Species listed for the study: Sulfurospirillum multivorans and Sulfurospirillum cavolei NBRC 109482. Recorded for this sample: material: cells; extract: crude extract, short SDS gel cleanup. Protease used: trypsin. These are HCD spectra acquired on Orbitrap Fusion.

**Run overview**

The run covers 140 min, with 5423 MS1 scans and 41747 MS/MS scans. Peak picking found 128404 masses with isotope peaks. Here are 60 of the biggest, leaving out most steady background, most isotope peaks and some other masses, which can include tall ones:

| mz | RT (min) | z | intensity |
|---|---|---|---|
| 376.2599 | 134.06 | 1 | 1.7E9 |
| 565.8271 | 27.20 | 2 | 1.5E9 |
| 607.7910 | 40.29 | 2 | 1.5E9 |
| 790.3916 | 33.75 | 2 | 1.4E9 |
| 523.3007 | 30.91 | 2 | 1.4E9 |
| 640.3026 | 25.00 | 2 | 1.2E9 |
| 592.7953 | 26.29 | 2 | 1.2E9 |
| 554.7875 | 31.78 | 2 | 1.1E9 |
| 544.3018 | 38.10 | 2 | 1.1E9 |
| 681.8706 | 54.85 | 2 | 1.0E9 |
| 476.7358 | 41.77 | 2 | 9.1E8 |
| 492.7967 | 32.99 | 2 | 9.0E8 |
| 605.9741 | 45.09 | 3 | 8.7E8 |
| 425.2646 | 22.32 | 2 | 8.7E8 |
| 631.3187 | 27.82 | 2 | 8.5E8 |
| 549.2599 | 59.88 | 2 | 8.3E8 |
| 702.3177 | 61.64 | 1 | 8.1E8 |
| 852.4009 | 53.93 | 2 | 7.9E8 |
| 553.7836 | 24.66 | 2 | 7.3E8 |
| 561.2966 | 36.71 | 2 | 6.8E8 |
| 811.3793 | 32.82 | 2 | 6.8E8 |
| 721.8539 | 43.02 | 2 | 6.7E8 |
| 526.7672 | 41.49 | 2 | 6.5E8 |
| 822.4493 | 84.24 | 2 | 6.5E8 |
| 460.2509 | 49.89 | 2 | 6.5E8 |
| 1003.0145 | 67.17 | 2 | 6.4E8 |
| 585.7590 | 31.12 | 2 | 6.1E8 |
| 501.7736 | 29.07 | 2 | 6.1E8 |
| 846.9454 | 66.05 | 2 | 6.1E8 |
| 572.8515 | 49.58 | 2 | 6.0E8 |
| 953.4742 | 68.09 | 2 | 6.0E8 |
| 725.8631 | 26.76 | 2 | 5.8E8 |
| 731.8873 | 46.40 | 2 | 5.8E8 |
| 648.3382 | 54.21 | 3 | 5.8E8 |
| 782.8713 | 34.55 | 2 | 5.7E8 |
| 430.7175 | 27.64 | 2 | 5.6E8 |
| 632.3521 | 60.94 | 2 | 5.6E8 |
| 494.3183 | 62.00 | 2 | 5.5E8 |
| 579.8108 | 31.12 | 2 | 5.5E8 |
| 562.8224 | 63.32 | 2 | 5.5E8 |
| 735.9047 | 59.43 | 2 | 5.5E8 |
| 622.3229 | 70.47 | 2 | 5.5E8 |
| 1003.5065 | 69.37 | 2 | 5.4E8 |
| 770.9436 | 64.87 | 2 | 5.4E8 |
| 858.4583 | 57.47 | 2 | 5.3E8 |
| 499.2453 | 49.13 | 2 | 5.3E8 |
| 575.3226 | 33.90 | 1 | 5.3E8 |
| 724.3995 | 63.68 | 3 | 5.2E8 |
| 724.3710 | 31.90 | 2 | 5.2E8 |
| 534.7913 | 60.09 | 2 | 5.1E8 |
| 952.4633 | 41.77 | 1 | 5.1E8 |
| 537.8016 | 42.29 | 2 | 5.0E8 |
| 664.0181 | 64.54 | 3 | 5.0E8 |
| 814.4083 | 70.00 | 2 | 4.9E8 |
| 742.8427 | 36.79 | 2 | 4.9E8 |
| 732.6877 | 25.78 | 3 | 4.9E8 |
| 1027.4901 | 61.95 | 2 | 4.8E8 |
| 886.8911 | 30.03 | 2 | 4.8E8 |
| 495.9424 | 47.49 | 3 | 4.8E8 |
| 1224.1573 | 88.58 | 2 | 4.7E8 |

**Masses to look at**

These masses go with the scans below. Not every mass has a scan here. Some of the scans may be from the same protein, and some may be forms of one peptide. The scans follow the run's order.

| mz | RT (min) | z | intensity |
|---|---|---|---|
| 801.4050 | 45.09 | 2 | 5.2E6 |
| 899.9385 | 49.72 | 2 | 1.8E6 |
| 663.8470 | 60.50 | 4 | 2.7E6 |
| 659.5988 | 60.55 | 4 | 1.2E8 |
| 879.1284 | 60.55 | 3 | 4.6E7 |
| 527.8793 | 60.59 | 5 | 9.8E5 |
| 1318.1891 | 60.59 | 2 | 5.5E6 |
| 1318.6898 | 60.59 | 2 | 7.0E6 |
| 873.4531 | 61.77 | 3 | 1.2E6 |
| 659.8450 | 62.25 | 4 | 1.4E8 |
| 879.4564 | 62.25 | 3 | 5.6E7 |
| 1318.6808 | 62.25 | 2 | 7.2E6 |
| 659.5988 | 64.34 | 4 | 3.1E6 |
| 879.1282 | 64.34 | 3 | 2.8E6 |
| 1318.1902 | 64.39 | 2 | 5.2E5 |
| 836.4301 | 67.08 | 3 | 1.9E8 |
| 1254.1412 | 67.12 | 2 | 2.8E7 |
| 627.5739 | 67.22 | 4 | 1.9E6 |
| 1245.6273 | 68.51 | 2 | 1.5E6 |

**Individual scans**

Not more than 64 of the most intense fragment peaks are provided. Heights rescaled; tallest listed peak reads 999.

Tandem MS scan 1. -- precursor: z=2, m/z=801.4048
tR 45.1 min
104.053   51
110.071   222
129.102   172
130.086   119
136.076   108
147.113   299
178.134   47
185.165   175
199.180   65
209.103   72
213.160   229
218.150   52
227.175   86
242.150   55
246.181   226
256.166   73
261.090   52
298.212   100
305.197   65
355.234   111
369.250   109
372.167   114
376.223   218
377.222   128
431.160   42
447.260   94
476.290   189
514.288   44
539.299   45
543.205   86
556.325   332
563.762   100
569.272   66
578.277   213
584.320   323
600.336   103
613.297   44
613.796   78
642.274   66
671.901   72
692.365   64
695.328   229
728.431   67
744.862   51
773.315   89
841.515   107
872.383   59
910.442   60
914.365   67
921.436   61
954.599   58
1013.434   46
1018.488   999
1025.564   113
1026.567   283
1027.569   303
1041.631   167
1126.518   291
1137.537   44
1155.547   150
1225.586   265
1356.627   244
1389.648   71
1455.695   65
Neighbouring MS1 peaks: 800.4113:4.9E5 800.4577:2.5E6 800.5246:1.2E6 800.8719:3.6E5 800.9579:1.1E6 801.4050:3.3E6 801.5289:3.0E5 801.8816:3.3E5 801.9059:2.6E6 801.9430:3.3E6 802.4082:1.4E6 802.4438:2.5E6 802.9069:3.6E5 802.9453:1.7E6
Peptide candidates:
1. IVYAHPNDTDVMVK: high
Fragment annotation: Imm-M 104.053, Imm-H 110.071, y1-H2O 129.102, y1-NH3 130.086, Imm-Y 136.076, y1 147.113, a2 185.165, int(AH) 209.103, b2 213.160, y2 246.181, int(YAH) 372.167, b3 376.223, y3 377.222, b4 447.260, y4 476.290, int(PNDTD) 543.205, a5 556.325, b10 2+ 563.762, y10-H2O 2+ 569.272, y10 2+ 578.277, b5 584.320, b11 2+ 613.297, y11 2+ 613.796, int(PNDTDV) 642.274, y6 692.365, y12 2+ 695.328, y13 2+ 744.862, b8 910.442, y8 921.436, y9 1018.488, b10 1126.518, y10-H2O 1137.537, y10 1155.547, b11 1225.586, b12 1356.627, y12 1389.648, b13 1455.695

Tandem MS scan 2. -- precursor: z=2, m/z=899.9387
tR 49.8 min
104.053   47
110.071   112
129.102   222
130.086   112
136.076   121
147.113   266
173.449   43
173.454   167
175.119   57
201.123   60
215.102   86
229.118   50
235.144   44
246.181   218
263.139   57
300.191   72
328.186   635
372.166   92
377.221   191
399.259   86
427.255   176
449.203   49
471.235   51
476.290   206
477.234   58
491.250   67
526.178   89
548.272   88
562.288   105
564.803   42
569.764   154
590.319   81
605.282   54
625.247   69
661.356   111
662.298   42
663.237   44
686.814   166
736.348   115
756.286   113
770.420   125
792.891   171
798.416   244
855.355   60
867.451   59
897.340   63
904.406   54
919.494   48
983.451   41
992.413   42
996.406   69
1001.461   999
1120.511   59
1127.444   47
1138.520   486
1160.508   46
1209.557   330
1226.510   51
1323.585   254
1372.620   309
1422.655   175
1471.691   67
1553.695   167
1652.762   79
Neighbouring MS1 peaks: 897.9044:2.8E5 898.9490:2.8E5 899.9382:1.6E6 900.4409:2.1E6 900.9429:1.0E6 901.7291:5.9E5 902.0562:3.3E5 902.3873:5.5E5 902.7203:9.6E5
Relative to scan 1, this peptide measures about 197.07 Da heavier. Shared peaks include that scan's y1, y2, y3 and y4. Shifted by that mass, divided by the ion's charge: that scan's b10 to 1323.585 (b12 here), b10 2+ to 662.298 (b12 2+ here), b11 to 1422.655 (b13 here), b12 to 1553.695 (b14 here), b13 to 1652.762 (b15 here).
Peptide candidates:
1. VDIVYAHPN(-17.03)DTDVMVK: medium
Fragment annotation: Imm-M 104.053, Imm-H 110.071, y1-H2O 129.102, y1-NH3 130.086, Imm-Y 136.076, y1 147.113, int(DI-CO) 201.123, b2 215.102, int(DI) 229.118, int(VY-CO) 235.144, y2 246.181, int(VY) 263.139, a3 300.191, b3 328.186, int(YAH) 372.166, y3 377.221, a4 399.259, b4 427.255, int(VYAH) 471.235, y4 476.290, int(DIVY) 491.250, int(PN(-17.03)DTD) 526.178, y10 2+ 569.764, b5 590.319, y11 2+ 605.282, int(PN(-17.03)DTDV) 625.247, b6 661.356, b12 2+ 662.298, y12 2+ 686.814, y13 2+ 736.348, a7 770.420, y14 2+ 792.891, b7 798.416, y8 904.406, y9-H2O 983.451, y9 1001.461, y10-H2O 1120.511, y10 1138.520, y11 1209.557, b12 1323.585, y12 1372.620, b13 1422.655, y13 1471.691, b14 1553.695, b15 1652.762

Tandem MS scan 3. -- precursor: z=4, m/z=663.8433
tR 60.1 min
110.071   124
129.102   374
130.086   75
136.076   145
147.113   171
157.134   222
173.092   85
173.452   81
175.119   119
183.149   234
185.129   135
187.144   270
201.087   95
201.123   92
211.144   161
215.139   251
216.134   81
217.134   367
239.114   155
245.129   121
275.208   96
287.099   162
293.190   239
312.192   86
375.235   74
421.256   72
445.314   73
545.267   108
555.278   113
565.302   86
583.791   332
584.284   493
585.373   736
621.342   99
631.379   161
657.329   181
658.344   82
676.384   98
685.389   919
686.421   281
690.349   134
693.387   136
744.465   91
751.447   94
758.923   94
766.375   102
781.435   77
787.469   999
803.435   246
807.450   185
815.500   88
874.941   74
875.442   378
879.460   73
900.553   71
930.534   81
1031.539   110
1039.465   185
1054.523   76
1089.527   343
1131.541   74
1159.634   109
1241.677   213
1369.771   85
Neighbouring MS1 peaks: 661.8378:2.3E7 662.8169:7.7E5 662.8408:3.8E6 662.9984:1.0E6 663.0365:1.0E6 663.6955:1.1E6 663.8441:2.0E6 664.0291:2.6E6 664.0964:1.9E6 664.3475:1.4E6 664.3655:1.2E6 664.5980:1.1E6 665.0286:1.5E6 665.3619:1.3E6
Peptide candidates:
1. AIVHAGM(+15.99)GN(+0.98)GNPFPLTQDALADAVKK: medium
2. AIVHAGM(+15.99)GNGN(+0.98)PFPLTQDALADAVKK: very low
Fragment annotation under the best match: Imm-H 110.071, y1-H2O 129.102, y1-NH3 130.086, y1 147.113, a2 157.134, b2 185.129, y2 275.208, int(N(+0.98)GN) 287.099, int(PLT) 312.192, b4 421.256, y4 445.314, int(PLTQD) 555.278, y6 631.379, y13-H2O 2+ 676.384, y13 2+ 685.389, y7 744.465, y14 2+ 758.923, y15 2+ 807.450, y8 815.500, y9 930.534, b11 1039.465, b23-NH3 2+ 1131.541, y11 1159.634, y13 1369.771

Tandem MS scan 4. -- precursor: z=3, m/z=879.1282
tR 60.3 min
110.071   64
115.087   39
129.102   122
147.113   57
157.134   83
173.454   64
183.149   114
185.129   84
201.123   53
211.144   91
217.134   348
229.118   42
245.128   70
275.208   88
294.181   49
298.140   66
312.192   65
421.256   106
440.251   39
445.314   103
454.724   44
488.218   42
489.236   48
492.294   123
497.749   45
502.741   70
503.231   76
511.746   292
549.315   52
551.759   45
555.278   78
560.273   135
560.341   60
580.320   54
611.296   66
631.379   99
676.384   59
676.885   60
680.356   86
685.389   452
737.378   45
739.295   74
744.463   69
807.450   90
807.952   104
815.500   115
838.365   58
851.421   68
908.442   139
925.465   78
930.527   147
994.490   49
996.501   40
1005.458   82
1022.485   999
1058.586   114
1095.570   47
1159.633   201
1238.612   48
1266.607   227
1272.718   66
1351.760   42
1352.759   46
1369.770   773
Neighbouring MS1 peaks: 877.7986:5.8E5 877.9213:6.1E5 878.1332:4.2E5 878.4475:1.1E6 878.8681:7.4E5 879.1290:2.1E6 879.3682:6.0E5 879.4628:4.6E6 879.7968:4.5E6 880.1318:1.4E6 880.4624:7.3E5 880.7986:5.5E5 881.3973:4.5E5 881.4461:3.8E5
Peptide candidates:
1. AIVHAGMGNGNPFPLTQDALADAVKK: high
Fragment annotation: Imm-H 110.071, y1-H2O 129.102, y1 147.113, a2 157.134, int(PL-CO) 183.149, b2 185.129, int(PL) 211.144, int(PF-CO) 217.134, int(PF) 245.128, y2 275.208, int(PLT-H2O) 294.181, int(PLT) 312.192, b4 421.256, int(PLTQ) 440.251, y4 445.314, b10 2+ 454.724, b5 492.294, b11-H2O 2+ 502.741, b11-NH3 2+ 503.231, b11 2+ 511.746, b6 549.315, b12-NH3 2+ 551.759, int(PLTQD) 555.278, b12 2+ 560.273, y5 560.341, y11 2+ 580.320, y6 631.379, y13-H2O 2+ 676.384, y13-H2O 2+ isotope 676.885, b7 680.356, y13 2+ 685.389, b8 737.378, y7 744.463, y15 2+ 807.450, y15 2+ isotope 807.952, y8 815.500, b9 851.421, b10 908.442, y9 930.527, b20-NH3 2+ 994.490, b11-NH3 1005.458, b11 1022.485, y10 1058.586, y11 1159.633, a13 1238.612, b13 1266.607, y12 1272.718, y13-H2O 1351.760, y13-H2O isotope 1352.759, y13 1369.770

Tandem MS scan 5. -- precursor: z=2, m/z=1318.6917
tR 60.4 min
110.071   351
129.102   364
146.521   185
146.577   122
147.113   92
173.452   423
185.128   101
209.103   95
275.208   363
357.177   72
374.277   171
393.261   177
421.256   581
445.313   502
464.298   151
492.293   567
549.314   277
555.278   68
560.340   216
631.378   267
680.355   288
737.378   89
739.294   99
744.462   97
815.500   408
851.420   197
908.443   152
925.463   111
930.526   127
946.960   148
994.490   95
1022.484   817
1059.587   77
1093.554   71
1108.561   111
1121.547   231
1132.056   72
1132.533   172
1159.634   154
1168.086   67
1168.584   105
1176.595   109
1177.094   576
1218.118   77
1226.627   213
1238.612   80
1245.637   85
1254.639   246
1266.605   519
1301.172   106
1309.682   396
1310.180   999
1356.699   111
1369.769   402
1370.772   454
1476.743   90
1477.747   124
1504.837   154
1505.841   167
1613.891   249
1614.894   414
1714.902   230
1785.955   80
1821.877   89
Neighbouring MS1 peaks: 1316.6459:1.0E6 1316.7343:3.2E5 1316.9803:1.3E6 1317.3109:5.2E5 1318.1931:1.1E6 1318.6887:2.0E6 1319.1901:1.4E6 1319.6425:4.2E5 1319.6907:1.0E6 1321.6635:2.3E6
Peptide candidates:
1. AIVHAGMGNGNPFPLTQDALADAVKK at M+1: high
Fragment annotation: Imm-H 110.071, y1-H2O 129.102, y1 147.113, b2 185.128, int(HA) 209.103, y2 275.208, int(ADAV) 357.177, y3 374.277, a4 393.261, b4 421.256, y4 445.313, a5 464.298, b5 492.293, b6 549.314, int(PLTQD) 555.278, y5 560.340, y6 631.378, b7 680.355, b8 737.378, y7 744.462, y8 815.500, b9 851.420, b10 908.443, y9 930.526, b20-NH3 2+ 994.490, b11 1022.484, y11 1159.634, y23-NH3 2+ 1168.086, y23-NH3 2+ isotope 1168.584, y23 2+ 1176.595, y23 2+ isotope 1177.094, a13 1238.612, b13 1266.605, precursor-NH3 2+ 1309.682, precursor-NH3 2+ isotope 1310.180, y13 1369.769, y13 isotope 1370.772, b15 1476.743, b15 isotope 1477.747, y15 1613.891, y15 isotope 1614.894

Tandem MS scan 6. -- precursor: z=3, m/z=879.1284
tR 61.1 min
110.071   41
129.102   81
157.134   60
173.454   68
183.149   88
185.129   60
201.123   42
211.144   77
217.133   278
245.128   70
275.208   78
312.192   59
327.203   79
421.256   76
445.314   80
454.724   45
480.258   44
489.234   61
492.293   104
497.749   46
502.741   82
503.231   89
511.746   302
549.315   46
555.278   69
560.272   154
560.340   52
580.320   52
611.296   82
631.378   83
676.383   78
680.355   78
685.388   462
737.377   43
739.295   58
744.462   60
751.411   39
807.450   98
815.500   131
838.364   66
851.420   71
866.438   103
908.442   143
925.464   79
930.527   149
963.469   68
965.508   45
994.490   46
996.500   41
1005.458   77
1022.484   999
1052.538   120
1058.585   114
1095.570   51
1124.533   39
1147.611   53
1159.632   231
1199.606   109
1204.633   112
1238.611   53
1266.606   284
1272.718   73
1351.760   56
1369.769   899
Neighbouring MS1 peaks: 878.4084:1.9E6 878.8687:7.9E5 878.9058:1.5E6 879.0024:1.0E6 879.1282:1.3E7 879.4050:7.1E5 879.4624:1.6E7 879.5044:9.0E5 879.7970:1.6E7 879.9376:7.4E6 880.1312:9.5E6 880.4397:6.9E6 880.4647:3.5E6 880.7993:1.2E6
Same precursor as scan 4. The peaks in common include scan 4's y9, y10, y11, y11 2+, y12, y13, y13 2+ and y15 2+.
Peptide candidates:
1. AIVHAGMGNGNPFPLTQDALADAVKK: high
Fragment annotation: Imm-H 110.071, y1-H2O 129.102, a2 157.134, int(PL-CO) 183.149, b2 185.129, int(PL) 211.144, int(PF-CO) 217.133, int(PF) 245.128, y2 275.208, int(PLT) 312.192, b4 421.256, y4 445.314, b10 2+ 454.724, b5 492.293, b11-H2O 2+ 502.741, b11-NH3 2+ 503.231, b11 2+ 511.746, b6 549.315, int(PLTQD) 555.278, b12 2+ 560.272, y5 560.340, y11 2+ 580.320, y6 631.378, y13-H2O 2+ 676.383, b7 680.355, y13 2+ 685.388, b8 737.377, y7 744.462, y15 2+ 807.450, y8 815.500, b9 851.420, b10 908.442, y9 930.527, b20-NH3 2+ 994.490, b11-NH3 1005.458, b11 1022.484, y10 1058.585, y11 1159.632, a13 1238.611, b13 1266.606, y12 1272.718, y13-H2O 1351.760, y13 1369.769
Probably co-isolated: VTSNGTFSVDTGIFTGR [z=2] - b2 201.123, y4 480.258, y7 751.411, y8 866.438, y9 965.508, y10 1052.538, y11 1199.606

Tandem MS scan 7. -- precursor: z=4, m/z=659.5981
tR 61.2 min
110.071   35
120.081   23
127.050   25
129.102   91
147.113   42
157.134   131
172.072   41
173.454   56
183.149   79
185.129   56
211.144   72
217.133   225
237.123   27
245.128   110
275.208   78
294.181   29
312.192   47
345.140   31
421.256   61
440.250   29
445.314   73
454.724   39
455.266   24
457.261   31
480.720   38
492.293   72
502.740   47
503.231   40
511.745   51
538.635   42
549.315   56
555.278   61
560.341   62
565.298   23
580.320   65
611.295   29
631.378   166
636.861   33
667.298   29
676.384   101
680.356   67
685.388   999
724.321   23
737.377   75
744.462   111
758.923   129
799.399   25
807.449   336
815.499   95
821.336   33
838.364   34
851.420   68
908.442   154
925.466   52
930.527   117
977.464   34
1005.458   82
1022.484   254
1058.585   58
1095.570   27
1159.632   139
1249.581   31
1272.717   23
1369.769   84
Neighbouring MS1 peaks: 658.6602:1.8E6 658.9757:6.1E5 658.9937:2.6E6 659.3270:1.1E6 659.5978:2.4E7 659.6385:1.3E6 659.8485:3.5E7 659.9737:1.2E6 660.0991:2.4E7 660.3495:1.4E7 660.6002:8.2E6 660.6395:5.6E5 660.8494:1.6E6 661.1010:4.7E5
The same neutral mass as scan 6, at another charge and at about the same time. The peaks in common include that scan's y9, y10, y11, y11 2+, y12, y13, y13 2+ and y15 2+.
Peptide candidates:
1. AIVHAGMGNGNPFPLTQDALADAVKK: high
Fragment annotation: Imm-H 110.071, Imm-F 120.081, y1-H2O 129.102, y1 147.113, a2 157.134, int(GN) 172.072, int(PL-CO) 183.149, b2 185.129, int(PL) 211.144, int(PF-CO) 217.133, int(PF) 245.128, y2 275.208, int(PLT-H2O) 294.181, int(PLT) 312.192, int(TQD) 345.140, b4 421.256, int(PLTQ) 440.250, y4 445.314, b10 2+ 454.724, int(PFPL) 455.266, y13 3+ 457.261, b5 492.293, b11-H2O 2+ 502.740, b11-NH3 2+ 503.231, b11 2+ 511.745, y15 3+ 538.635, b6 549.315, int(PLTQD) 555.278, y5 560.341, y11 2+ 580.320, y6 631.378, y12 2+ 636.861, y13-H2O 2+ 676.384, b7 680.356, y13 2+ 685.388, b8 737.377, y7 744.462, y14 2+ 758.923, y15 2+ 807.449, y8 815.499, b9 851.420, b10 908.442, y9 930.527, b11-NH3 1005.458, b11 1022.484, y10 1058.585, y11 1159.632, b13-NH3 1249.581, y12 1272.717, y13 1369.769

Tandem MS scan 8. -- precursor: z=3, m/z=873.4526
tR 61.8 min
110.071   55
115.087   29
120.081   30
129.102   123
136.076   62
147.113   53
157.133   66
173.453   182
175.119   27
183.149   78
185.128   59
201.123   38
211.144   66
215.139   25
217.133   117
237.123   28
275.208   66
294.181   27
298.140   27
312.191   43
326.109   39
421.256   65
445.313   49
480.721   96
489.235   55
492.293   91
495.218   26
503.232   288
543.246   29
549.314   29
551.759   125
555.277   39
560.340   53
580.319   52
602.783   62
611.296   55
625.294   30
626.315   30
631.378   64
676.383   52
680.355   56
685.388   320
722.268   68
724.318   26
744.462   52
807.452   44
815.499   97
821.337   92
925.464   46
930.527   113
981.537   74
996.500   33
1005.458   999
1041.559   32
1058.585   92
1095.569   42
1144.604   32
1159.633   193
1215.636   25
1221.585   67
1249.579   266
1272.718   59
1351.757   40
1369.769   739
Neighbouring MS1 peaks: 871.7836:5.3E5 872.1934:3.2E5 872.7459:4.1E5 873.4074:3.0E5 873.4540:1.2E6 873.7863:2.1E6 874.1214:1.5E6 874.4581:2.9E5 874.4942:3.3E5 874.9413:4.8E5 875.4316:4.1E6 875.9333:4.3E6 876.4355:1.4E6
Peptide candidates:
1. AIVHAGMGNGN(-17.03)PFPLTQDALADAVKK: very low
2. AIVHAGMGN(-17.03)GNPFPLTQDALADAVKK: very low
The doubt is over which residue is modified.
Fragment annotation under the best match: Imm-H 110.071, Imm-F 120.081, y1-H2O 129.102, y1 147.113, a2 157.133, int(PL-CO) 183.149, b2 185.128, int(PL) 211.144, int(LT) 215.139, y2 275.208, int(PLT-H2O) 294.181, int(PLT) 312.191, int(GNGN(-17.03)) 326.109, b4 421.256, y4 445.313, b5 492.293, b11 2+ 503.232, b12-NH3 2+ 543.246, b6 549.314, b12 2+ 551.759, int(PLTQD) 555.277, y5 560.340, y11 2+ 580.319, b13 2+ 625.294, int(PLTQDA) 626.315, y6 631.378, y13-H2O 2+ 676.383, b7 680.355, y13 2+ 685.388, y7 744.462, y15 2+ 807.452, y8 815.499, y9 930.527, b11 1005.458, y10-NH3 1041.559, y10 1058.585, y11 1159.633, a13 1221.585, b13 1249.579, y12 1272.718, y13-H2O 1351.757, y13 1369.769

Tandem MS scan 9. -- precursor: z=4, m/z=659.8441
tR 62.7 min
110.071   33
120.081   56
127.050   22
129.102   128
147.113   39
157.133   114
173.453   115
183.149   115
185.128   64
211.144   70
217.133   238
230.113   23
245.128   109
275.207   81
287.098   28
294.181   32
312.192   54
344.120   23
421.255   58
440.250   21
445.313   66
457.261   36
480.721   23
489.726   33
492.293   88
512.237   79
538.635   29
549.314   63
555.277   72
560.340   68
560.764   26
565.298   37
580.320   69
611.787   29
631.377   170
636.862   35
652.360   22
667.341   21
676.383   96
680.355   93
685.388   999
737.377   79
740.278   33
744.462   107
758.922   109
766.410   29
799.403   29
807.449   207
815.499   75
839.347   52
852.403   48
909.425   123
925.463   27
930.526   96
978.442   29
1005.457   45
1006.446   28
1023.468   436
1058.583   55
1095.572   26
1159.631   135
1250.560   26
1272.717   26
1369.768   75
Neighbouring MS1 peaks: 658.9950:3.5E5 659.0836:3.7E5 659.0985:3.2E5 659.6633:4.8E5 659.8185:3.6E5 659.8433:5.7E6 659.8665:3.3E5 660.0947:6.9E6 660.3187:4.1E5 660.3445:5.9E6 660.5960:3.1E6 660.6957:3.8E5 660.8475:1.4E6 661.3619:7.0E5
Compared with scan 6, the neutral mass is about 0.98 Da heavier. The peaks in common include scan 6's y9, y10, y11, y11 2+, y12, y13, y13 2+ and y15 2+. Shifted by that mass, divided by the ion's charge: that scan's b9 to 852.403, b10 to 909.425, b11 to 1023.468, b11 2+ to 512.237, b12 2+ to 560.764.
Peptide candidates:
1. AIVHAGMGN(+0.98)GNPFPLTQDALADAVKK: high
Fragment annotation: Imm-H 110.071, Imm-F 120.081, y1-H2O 129.102, y1 147.113, a2 157.133, int(PL-CO) 183.149, b2 185.128, int(PL) 211.144, int(PF-CO) 217.133, int(TQ) 230.113, int(PF) 245.128, y2 275.207, int(N(+0.98)GN) 287.098, int(PLT-H2O) 294.181, int(PLT) 312.192, int(GN(+0.98)GN) 344.120, b4 421.255, int(PLTQ) 440.250, y4 445.313, y13 3+ 457.261, b5 492.293, b11 2+ 512.237, y15 3+ 538.635, b6 549.314, int(PLTQD) 555.277, y5 560.340, b12 2+ 560.764, y11 2+ 580.320, y6 631.377, y12 2+ 636.862, a7 652.360, y13-H2O 2+ 676.383, b7 680.355, y13 2+ 685.388, b8 737.377, y7 744.462, y14 2+ 758.922, y15 2+ 807.449, y8 815.499, b9 852.403, b10 909.425, y9 930.526, b11-H2O 1005.457, b11-NH3 1006.446, b11 1023.468, y10 1058.583, y11 1159.631, b13-NH3 1250.560, y12 1272.717, y13 1369.768

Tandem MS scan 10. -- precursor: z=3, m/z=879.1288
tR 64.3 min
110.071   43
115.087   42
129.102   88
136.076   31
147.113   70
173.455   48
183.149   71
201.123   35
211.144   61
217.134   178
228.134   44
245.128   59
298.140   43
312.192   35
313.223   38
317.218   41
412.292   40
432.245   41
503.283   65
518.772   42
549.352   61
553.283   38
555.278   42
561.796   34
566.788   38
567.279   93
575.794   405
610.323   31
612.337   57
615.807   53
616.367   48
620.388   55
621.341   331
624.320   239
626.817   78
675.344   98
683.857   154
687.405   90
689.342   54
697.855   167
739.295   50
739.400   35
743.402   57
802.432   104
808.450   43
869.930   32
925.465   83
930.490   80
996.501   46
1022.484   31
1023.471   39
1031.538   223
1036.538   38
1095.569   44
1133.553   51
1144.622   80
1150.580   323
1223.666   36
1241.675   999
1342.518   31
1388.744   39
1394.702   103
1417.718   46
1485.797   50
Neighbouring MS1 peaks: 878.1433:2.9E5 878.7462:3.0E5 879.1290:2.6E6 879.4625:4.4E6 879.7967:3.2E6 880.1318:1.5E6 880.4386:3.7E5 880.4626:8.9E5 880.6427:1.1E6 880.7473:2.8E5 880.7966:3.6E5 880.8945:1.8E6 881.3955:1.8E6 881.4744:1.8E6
Peptide candidates:
1. KAIVHAGMGNGNPFPLTQDALADAVK: high
Fragment annotation: Imm-H 110.071, y1-H2O 129.102, y1 147.113, int(PL-CO) 183.149, int(PL) 211.144, int(PF-CO) 217.134, int(PF) 245.128, int(PLT) 312.192, b3 313.223, y3 317.218, b4 412.292, y4 432.245, y5 503.283, b11 2+ 518.772, b5 549.352, int(PLTQD) 555.278, b12-H2O 2+ 566.788, b12-NH3 2+ 567.279, b12 2+ 575.794, y12-H2O 2+ 612.337, b13-NH3 2+ 615.807, y6 616.367, b6 620.388, y12 2+ 621.341, b13 2+ 624.320, y7 687.405, b14-NH3 2+ 689.342, b14 2+ 697.855, y14 2+ 743.402, y8 802.432, b8 808.450, y9 930.490, y10 1031.538, b11 1036.538, b12-NH3 1133.553, y11 1144.622, b12 1150.580, y12-H2O 1223.666, y12 1241.675, y13 1388.744, b14 1394.702, y14 1485.797

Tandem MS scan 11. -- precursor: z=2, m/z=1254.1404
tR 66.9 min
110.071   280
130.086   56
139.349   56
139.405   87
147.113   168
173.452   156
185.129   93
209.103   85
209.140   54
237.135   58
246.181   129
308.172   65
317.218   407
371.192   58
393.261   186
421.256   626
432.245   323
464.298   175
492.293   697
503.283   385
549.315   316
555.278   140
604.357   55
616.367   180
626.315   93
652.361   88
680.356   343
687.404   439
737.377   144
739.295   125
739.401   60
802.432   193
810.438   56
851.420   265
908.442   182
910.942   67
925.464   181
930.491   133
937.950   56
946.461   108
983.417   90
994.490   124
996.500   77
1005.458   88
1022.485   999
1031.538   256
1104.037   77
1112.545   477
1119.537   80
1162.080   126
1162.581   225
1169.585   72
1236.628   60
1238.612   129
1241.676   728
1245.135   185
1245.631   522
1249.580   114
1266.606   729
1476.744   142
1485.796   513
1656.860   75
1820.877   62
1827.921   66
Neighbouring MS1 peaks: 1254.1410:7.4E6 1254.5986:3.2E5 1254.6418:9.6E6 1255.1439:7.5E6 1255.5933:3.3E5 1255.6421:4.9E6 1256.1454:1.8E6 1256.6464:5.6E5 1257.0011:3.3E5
Relative to scan 4, this peptide measures about 128.10 Da lighter. Shared peaks include scan 4's b6, b7, b8, b9, b10, b11, b13 and y1. Moved by the same mass: scan 4's y4 to 317.218 (y3 here), y5 to 432.245 (y4 here), y6 to 503.283 (y5 here), y7 to 616.367 (y6 here), y8 to 687.404 (y7 here).
Peptide candidates:
1. AIVHAGMGNGNPFPLTQDALADAVK: high
Fragment annotation: Imm-H 110.071, y1-NH3 130.086, y1 147.113, b2 185.129, int(HA) 209.103, int(VH-CO) 209.140, int(VH) 237.135, y2 246.181, int(VHA) 308.172, y3 317.218, int(DALA) 371.192, a4 393.261, b4 421.256, y4 432.245, a5 464.298, b5 492.293, y5 503.283, b6 549.315, int(PLTQD) 555.278, y6 616.367, int(PLTQDA) 626.315, a7 652.361, b7 680.356, y7 687.404, b8 737.377, y8 802.432, b9 851.420, b10 908.442, b18 2+ 910.942, y9 930.491, b19-NH3 2+ 937.950, b19 2+ 946.461, b20-NH3 2+ 994.490, b11-NH3 1005.458, b11 1022.485, y10 1031.538, y22-NH3 2+ 1104.037, y22 2+ 1112.545, b12 1119.537, y23 2+ 1162.080, y23 2+ isotope 1162.581, a13 1238.612, y12 1241.676, precursor-H2O 2+ 1245.135, precursor-NH3 2+ 1245.631, b13-NH3 1249.580, b13 1266.606, b15 1476.744, y14 1485.796, y16 1656.860, b18 1820.877, y18 1827.921

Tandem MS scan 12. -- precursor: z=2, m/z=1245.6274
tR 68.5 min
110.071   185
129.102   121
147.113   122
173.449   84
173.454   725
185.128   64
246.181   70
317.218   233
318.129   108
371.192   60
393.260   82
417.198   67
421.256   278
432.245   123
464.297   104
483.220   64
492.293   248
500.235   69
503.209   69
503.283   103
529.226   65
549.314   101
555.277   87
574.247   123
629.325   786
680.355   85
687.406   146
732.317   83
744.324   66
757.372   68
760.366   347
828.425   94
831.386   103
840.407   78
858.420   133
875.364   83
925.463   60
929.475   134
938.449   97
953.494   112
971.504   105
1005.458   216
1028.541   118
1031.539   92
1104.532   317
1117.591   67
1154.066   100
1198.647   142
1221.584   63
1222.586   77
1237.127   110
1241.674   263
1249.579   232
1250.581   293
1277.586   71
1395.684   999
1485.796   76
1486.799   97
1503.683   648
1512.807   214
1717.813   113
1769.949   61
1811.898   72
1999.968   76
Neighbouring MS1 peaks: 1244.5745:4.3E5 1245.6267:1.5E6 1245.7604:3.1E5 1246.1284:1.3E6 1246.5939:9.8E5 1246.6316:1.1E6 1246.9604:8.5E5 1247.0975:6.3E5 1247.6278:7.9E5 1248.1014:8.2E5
Peptide candidates:
1. AIVHAGMGN(-17.03)GNPFPLTQDALADAVK: very low
2. AIVHAGMGNGN(-17.03)PFPLTQDALADAVK: very low
The doubt is over which residue is modified.
Fragment annotation under the best match: Imm-H 110.071, y1-H2O 129.102, y1 147.113, b2 185.128, y2 246.181, y3 317.218, int(DALA) 371.192, a4 393.260, b4 421.256, y4 432.245, a5 464.297, b5 492.293, y5 503.283, b6 549.314, int(PLTQD) 555.277, b7 680.355, y7 687.406, b11 1005.458, y10 1031.539, a13 1221.584, a13 isotope 1222.586, y12 1241.674, b13 1249.579, b13 isotope 1250.581, y14 1485.796, y14 isotope 1486.799

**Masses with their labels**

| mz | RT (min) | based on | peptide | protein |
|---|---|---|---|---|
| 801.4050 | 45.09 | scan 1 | IVYAHPNDTDVMVK | ansA |
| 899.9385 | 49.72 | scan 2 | VDIVYAHPN(-17.03)DTDVMVK (uncertain) | ansA, if the peptide is right |
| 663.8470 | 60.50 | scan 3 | AIVHAGM(+15.99)GN(+0.98)GNPFPLTQDALADAVKK (uncertain) | ansA |
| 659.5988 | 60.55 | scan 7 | AIVHAGMGNGNPFPLTQDALADAVKK | ansA |
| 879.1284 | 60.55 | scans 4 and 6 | AIVHAGMGNGNPFPLTQDALADAVKK | ansA |
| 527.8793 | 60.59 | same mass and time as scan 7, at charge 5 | AIVHAGMGNGNPFPLTQDALADAVKK | ansA |
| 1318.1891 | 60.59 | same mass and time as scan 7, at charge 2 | AIVHAGMGNGNPFPLTQDALADAVKK | ansA |
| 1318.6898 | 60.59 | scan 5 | AIVHAGMGNGNPFPLTQDALADAVKK at M+1 | ansA |
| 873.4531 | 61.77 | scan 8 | AIVHAGMGNGN(-17.03)PFPLTQDALADAVKK (only a guess) | ansA, if the peptide is right |
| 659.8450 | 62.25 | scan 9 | AIVHAGMGN(+0.98)GNPFPLTQDALADAVKK | ansA |
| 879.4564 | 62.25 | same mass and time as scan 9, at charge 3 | AIVHAGMGN(+0.98)GNPFPLTQDALADAVKK | ansA |
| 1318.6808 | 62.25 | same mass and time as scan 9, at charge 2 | AIVHAGMGN(+0.98)GNPFPLTQDALADAVKK | ansA |
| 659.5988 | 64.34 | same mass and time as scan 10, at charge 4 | KAIVHAGMGNGNPFPLTQDALADAVK | ansA |
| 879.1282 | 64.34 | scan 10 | KAIVHAGMGNGNPFPLTQDALADAVK | ansA |
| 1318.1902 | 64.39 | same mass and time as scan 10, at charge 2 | KAIVHAGMGNGNPFPLTQDALADAVK | ansA |
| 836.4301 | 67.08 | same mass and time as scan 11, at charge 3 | AIVHAGMGNGNPFPLTQDALADAVK | ansA |
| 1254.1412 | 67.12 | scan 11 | AIVHAGMGNGNPFPLTQDALADAVK | ansA |
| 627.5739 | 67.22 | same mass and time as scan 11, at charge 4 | AIVHAGMGNGNPFPLTQDALADAVK | ansA |
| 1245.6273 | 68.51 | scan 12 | AIVHAGMGN(-17.03)GNPFPLTQDALADAVK (only a guess) | ansA, if the peptide is right |

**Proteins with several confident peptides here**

- Scans 1, 3, 4, 5, 6, 7, 9, 10 and 11: 4 peptides of L-asparagine amidohydrolase (ansA, A0AA86AQI4). These scans cover residues 238-251 and 259-285 of its 348 residues. Scans 2, 8 and 12 may belong here too.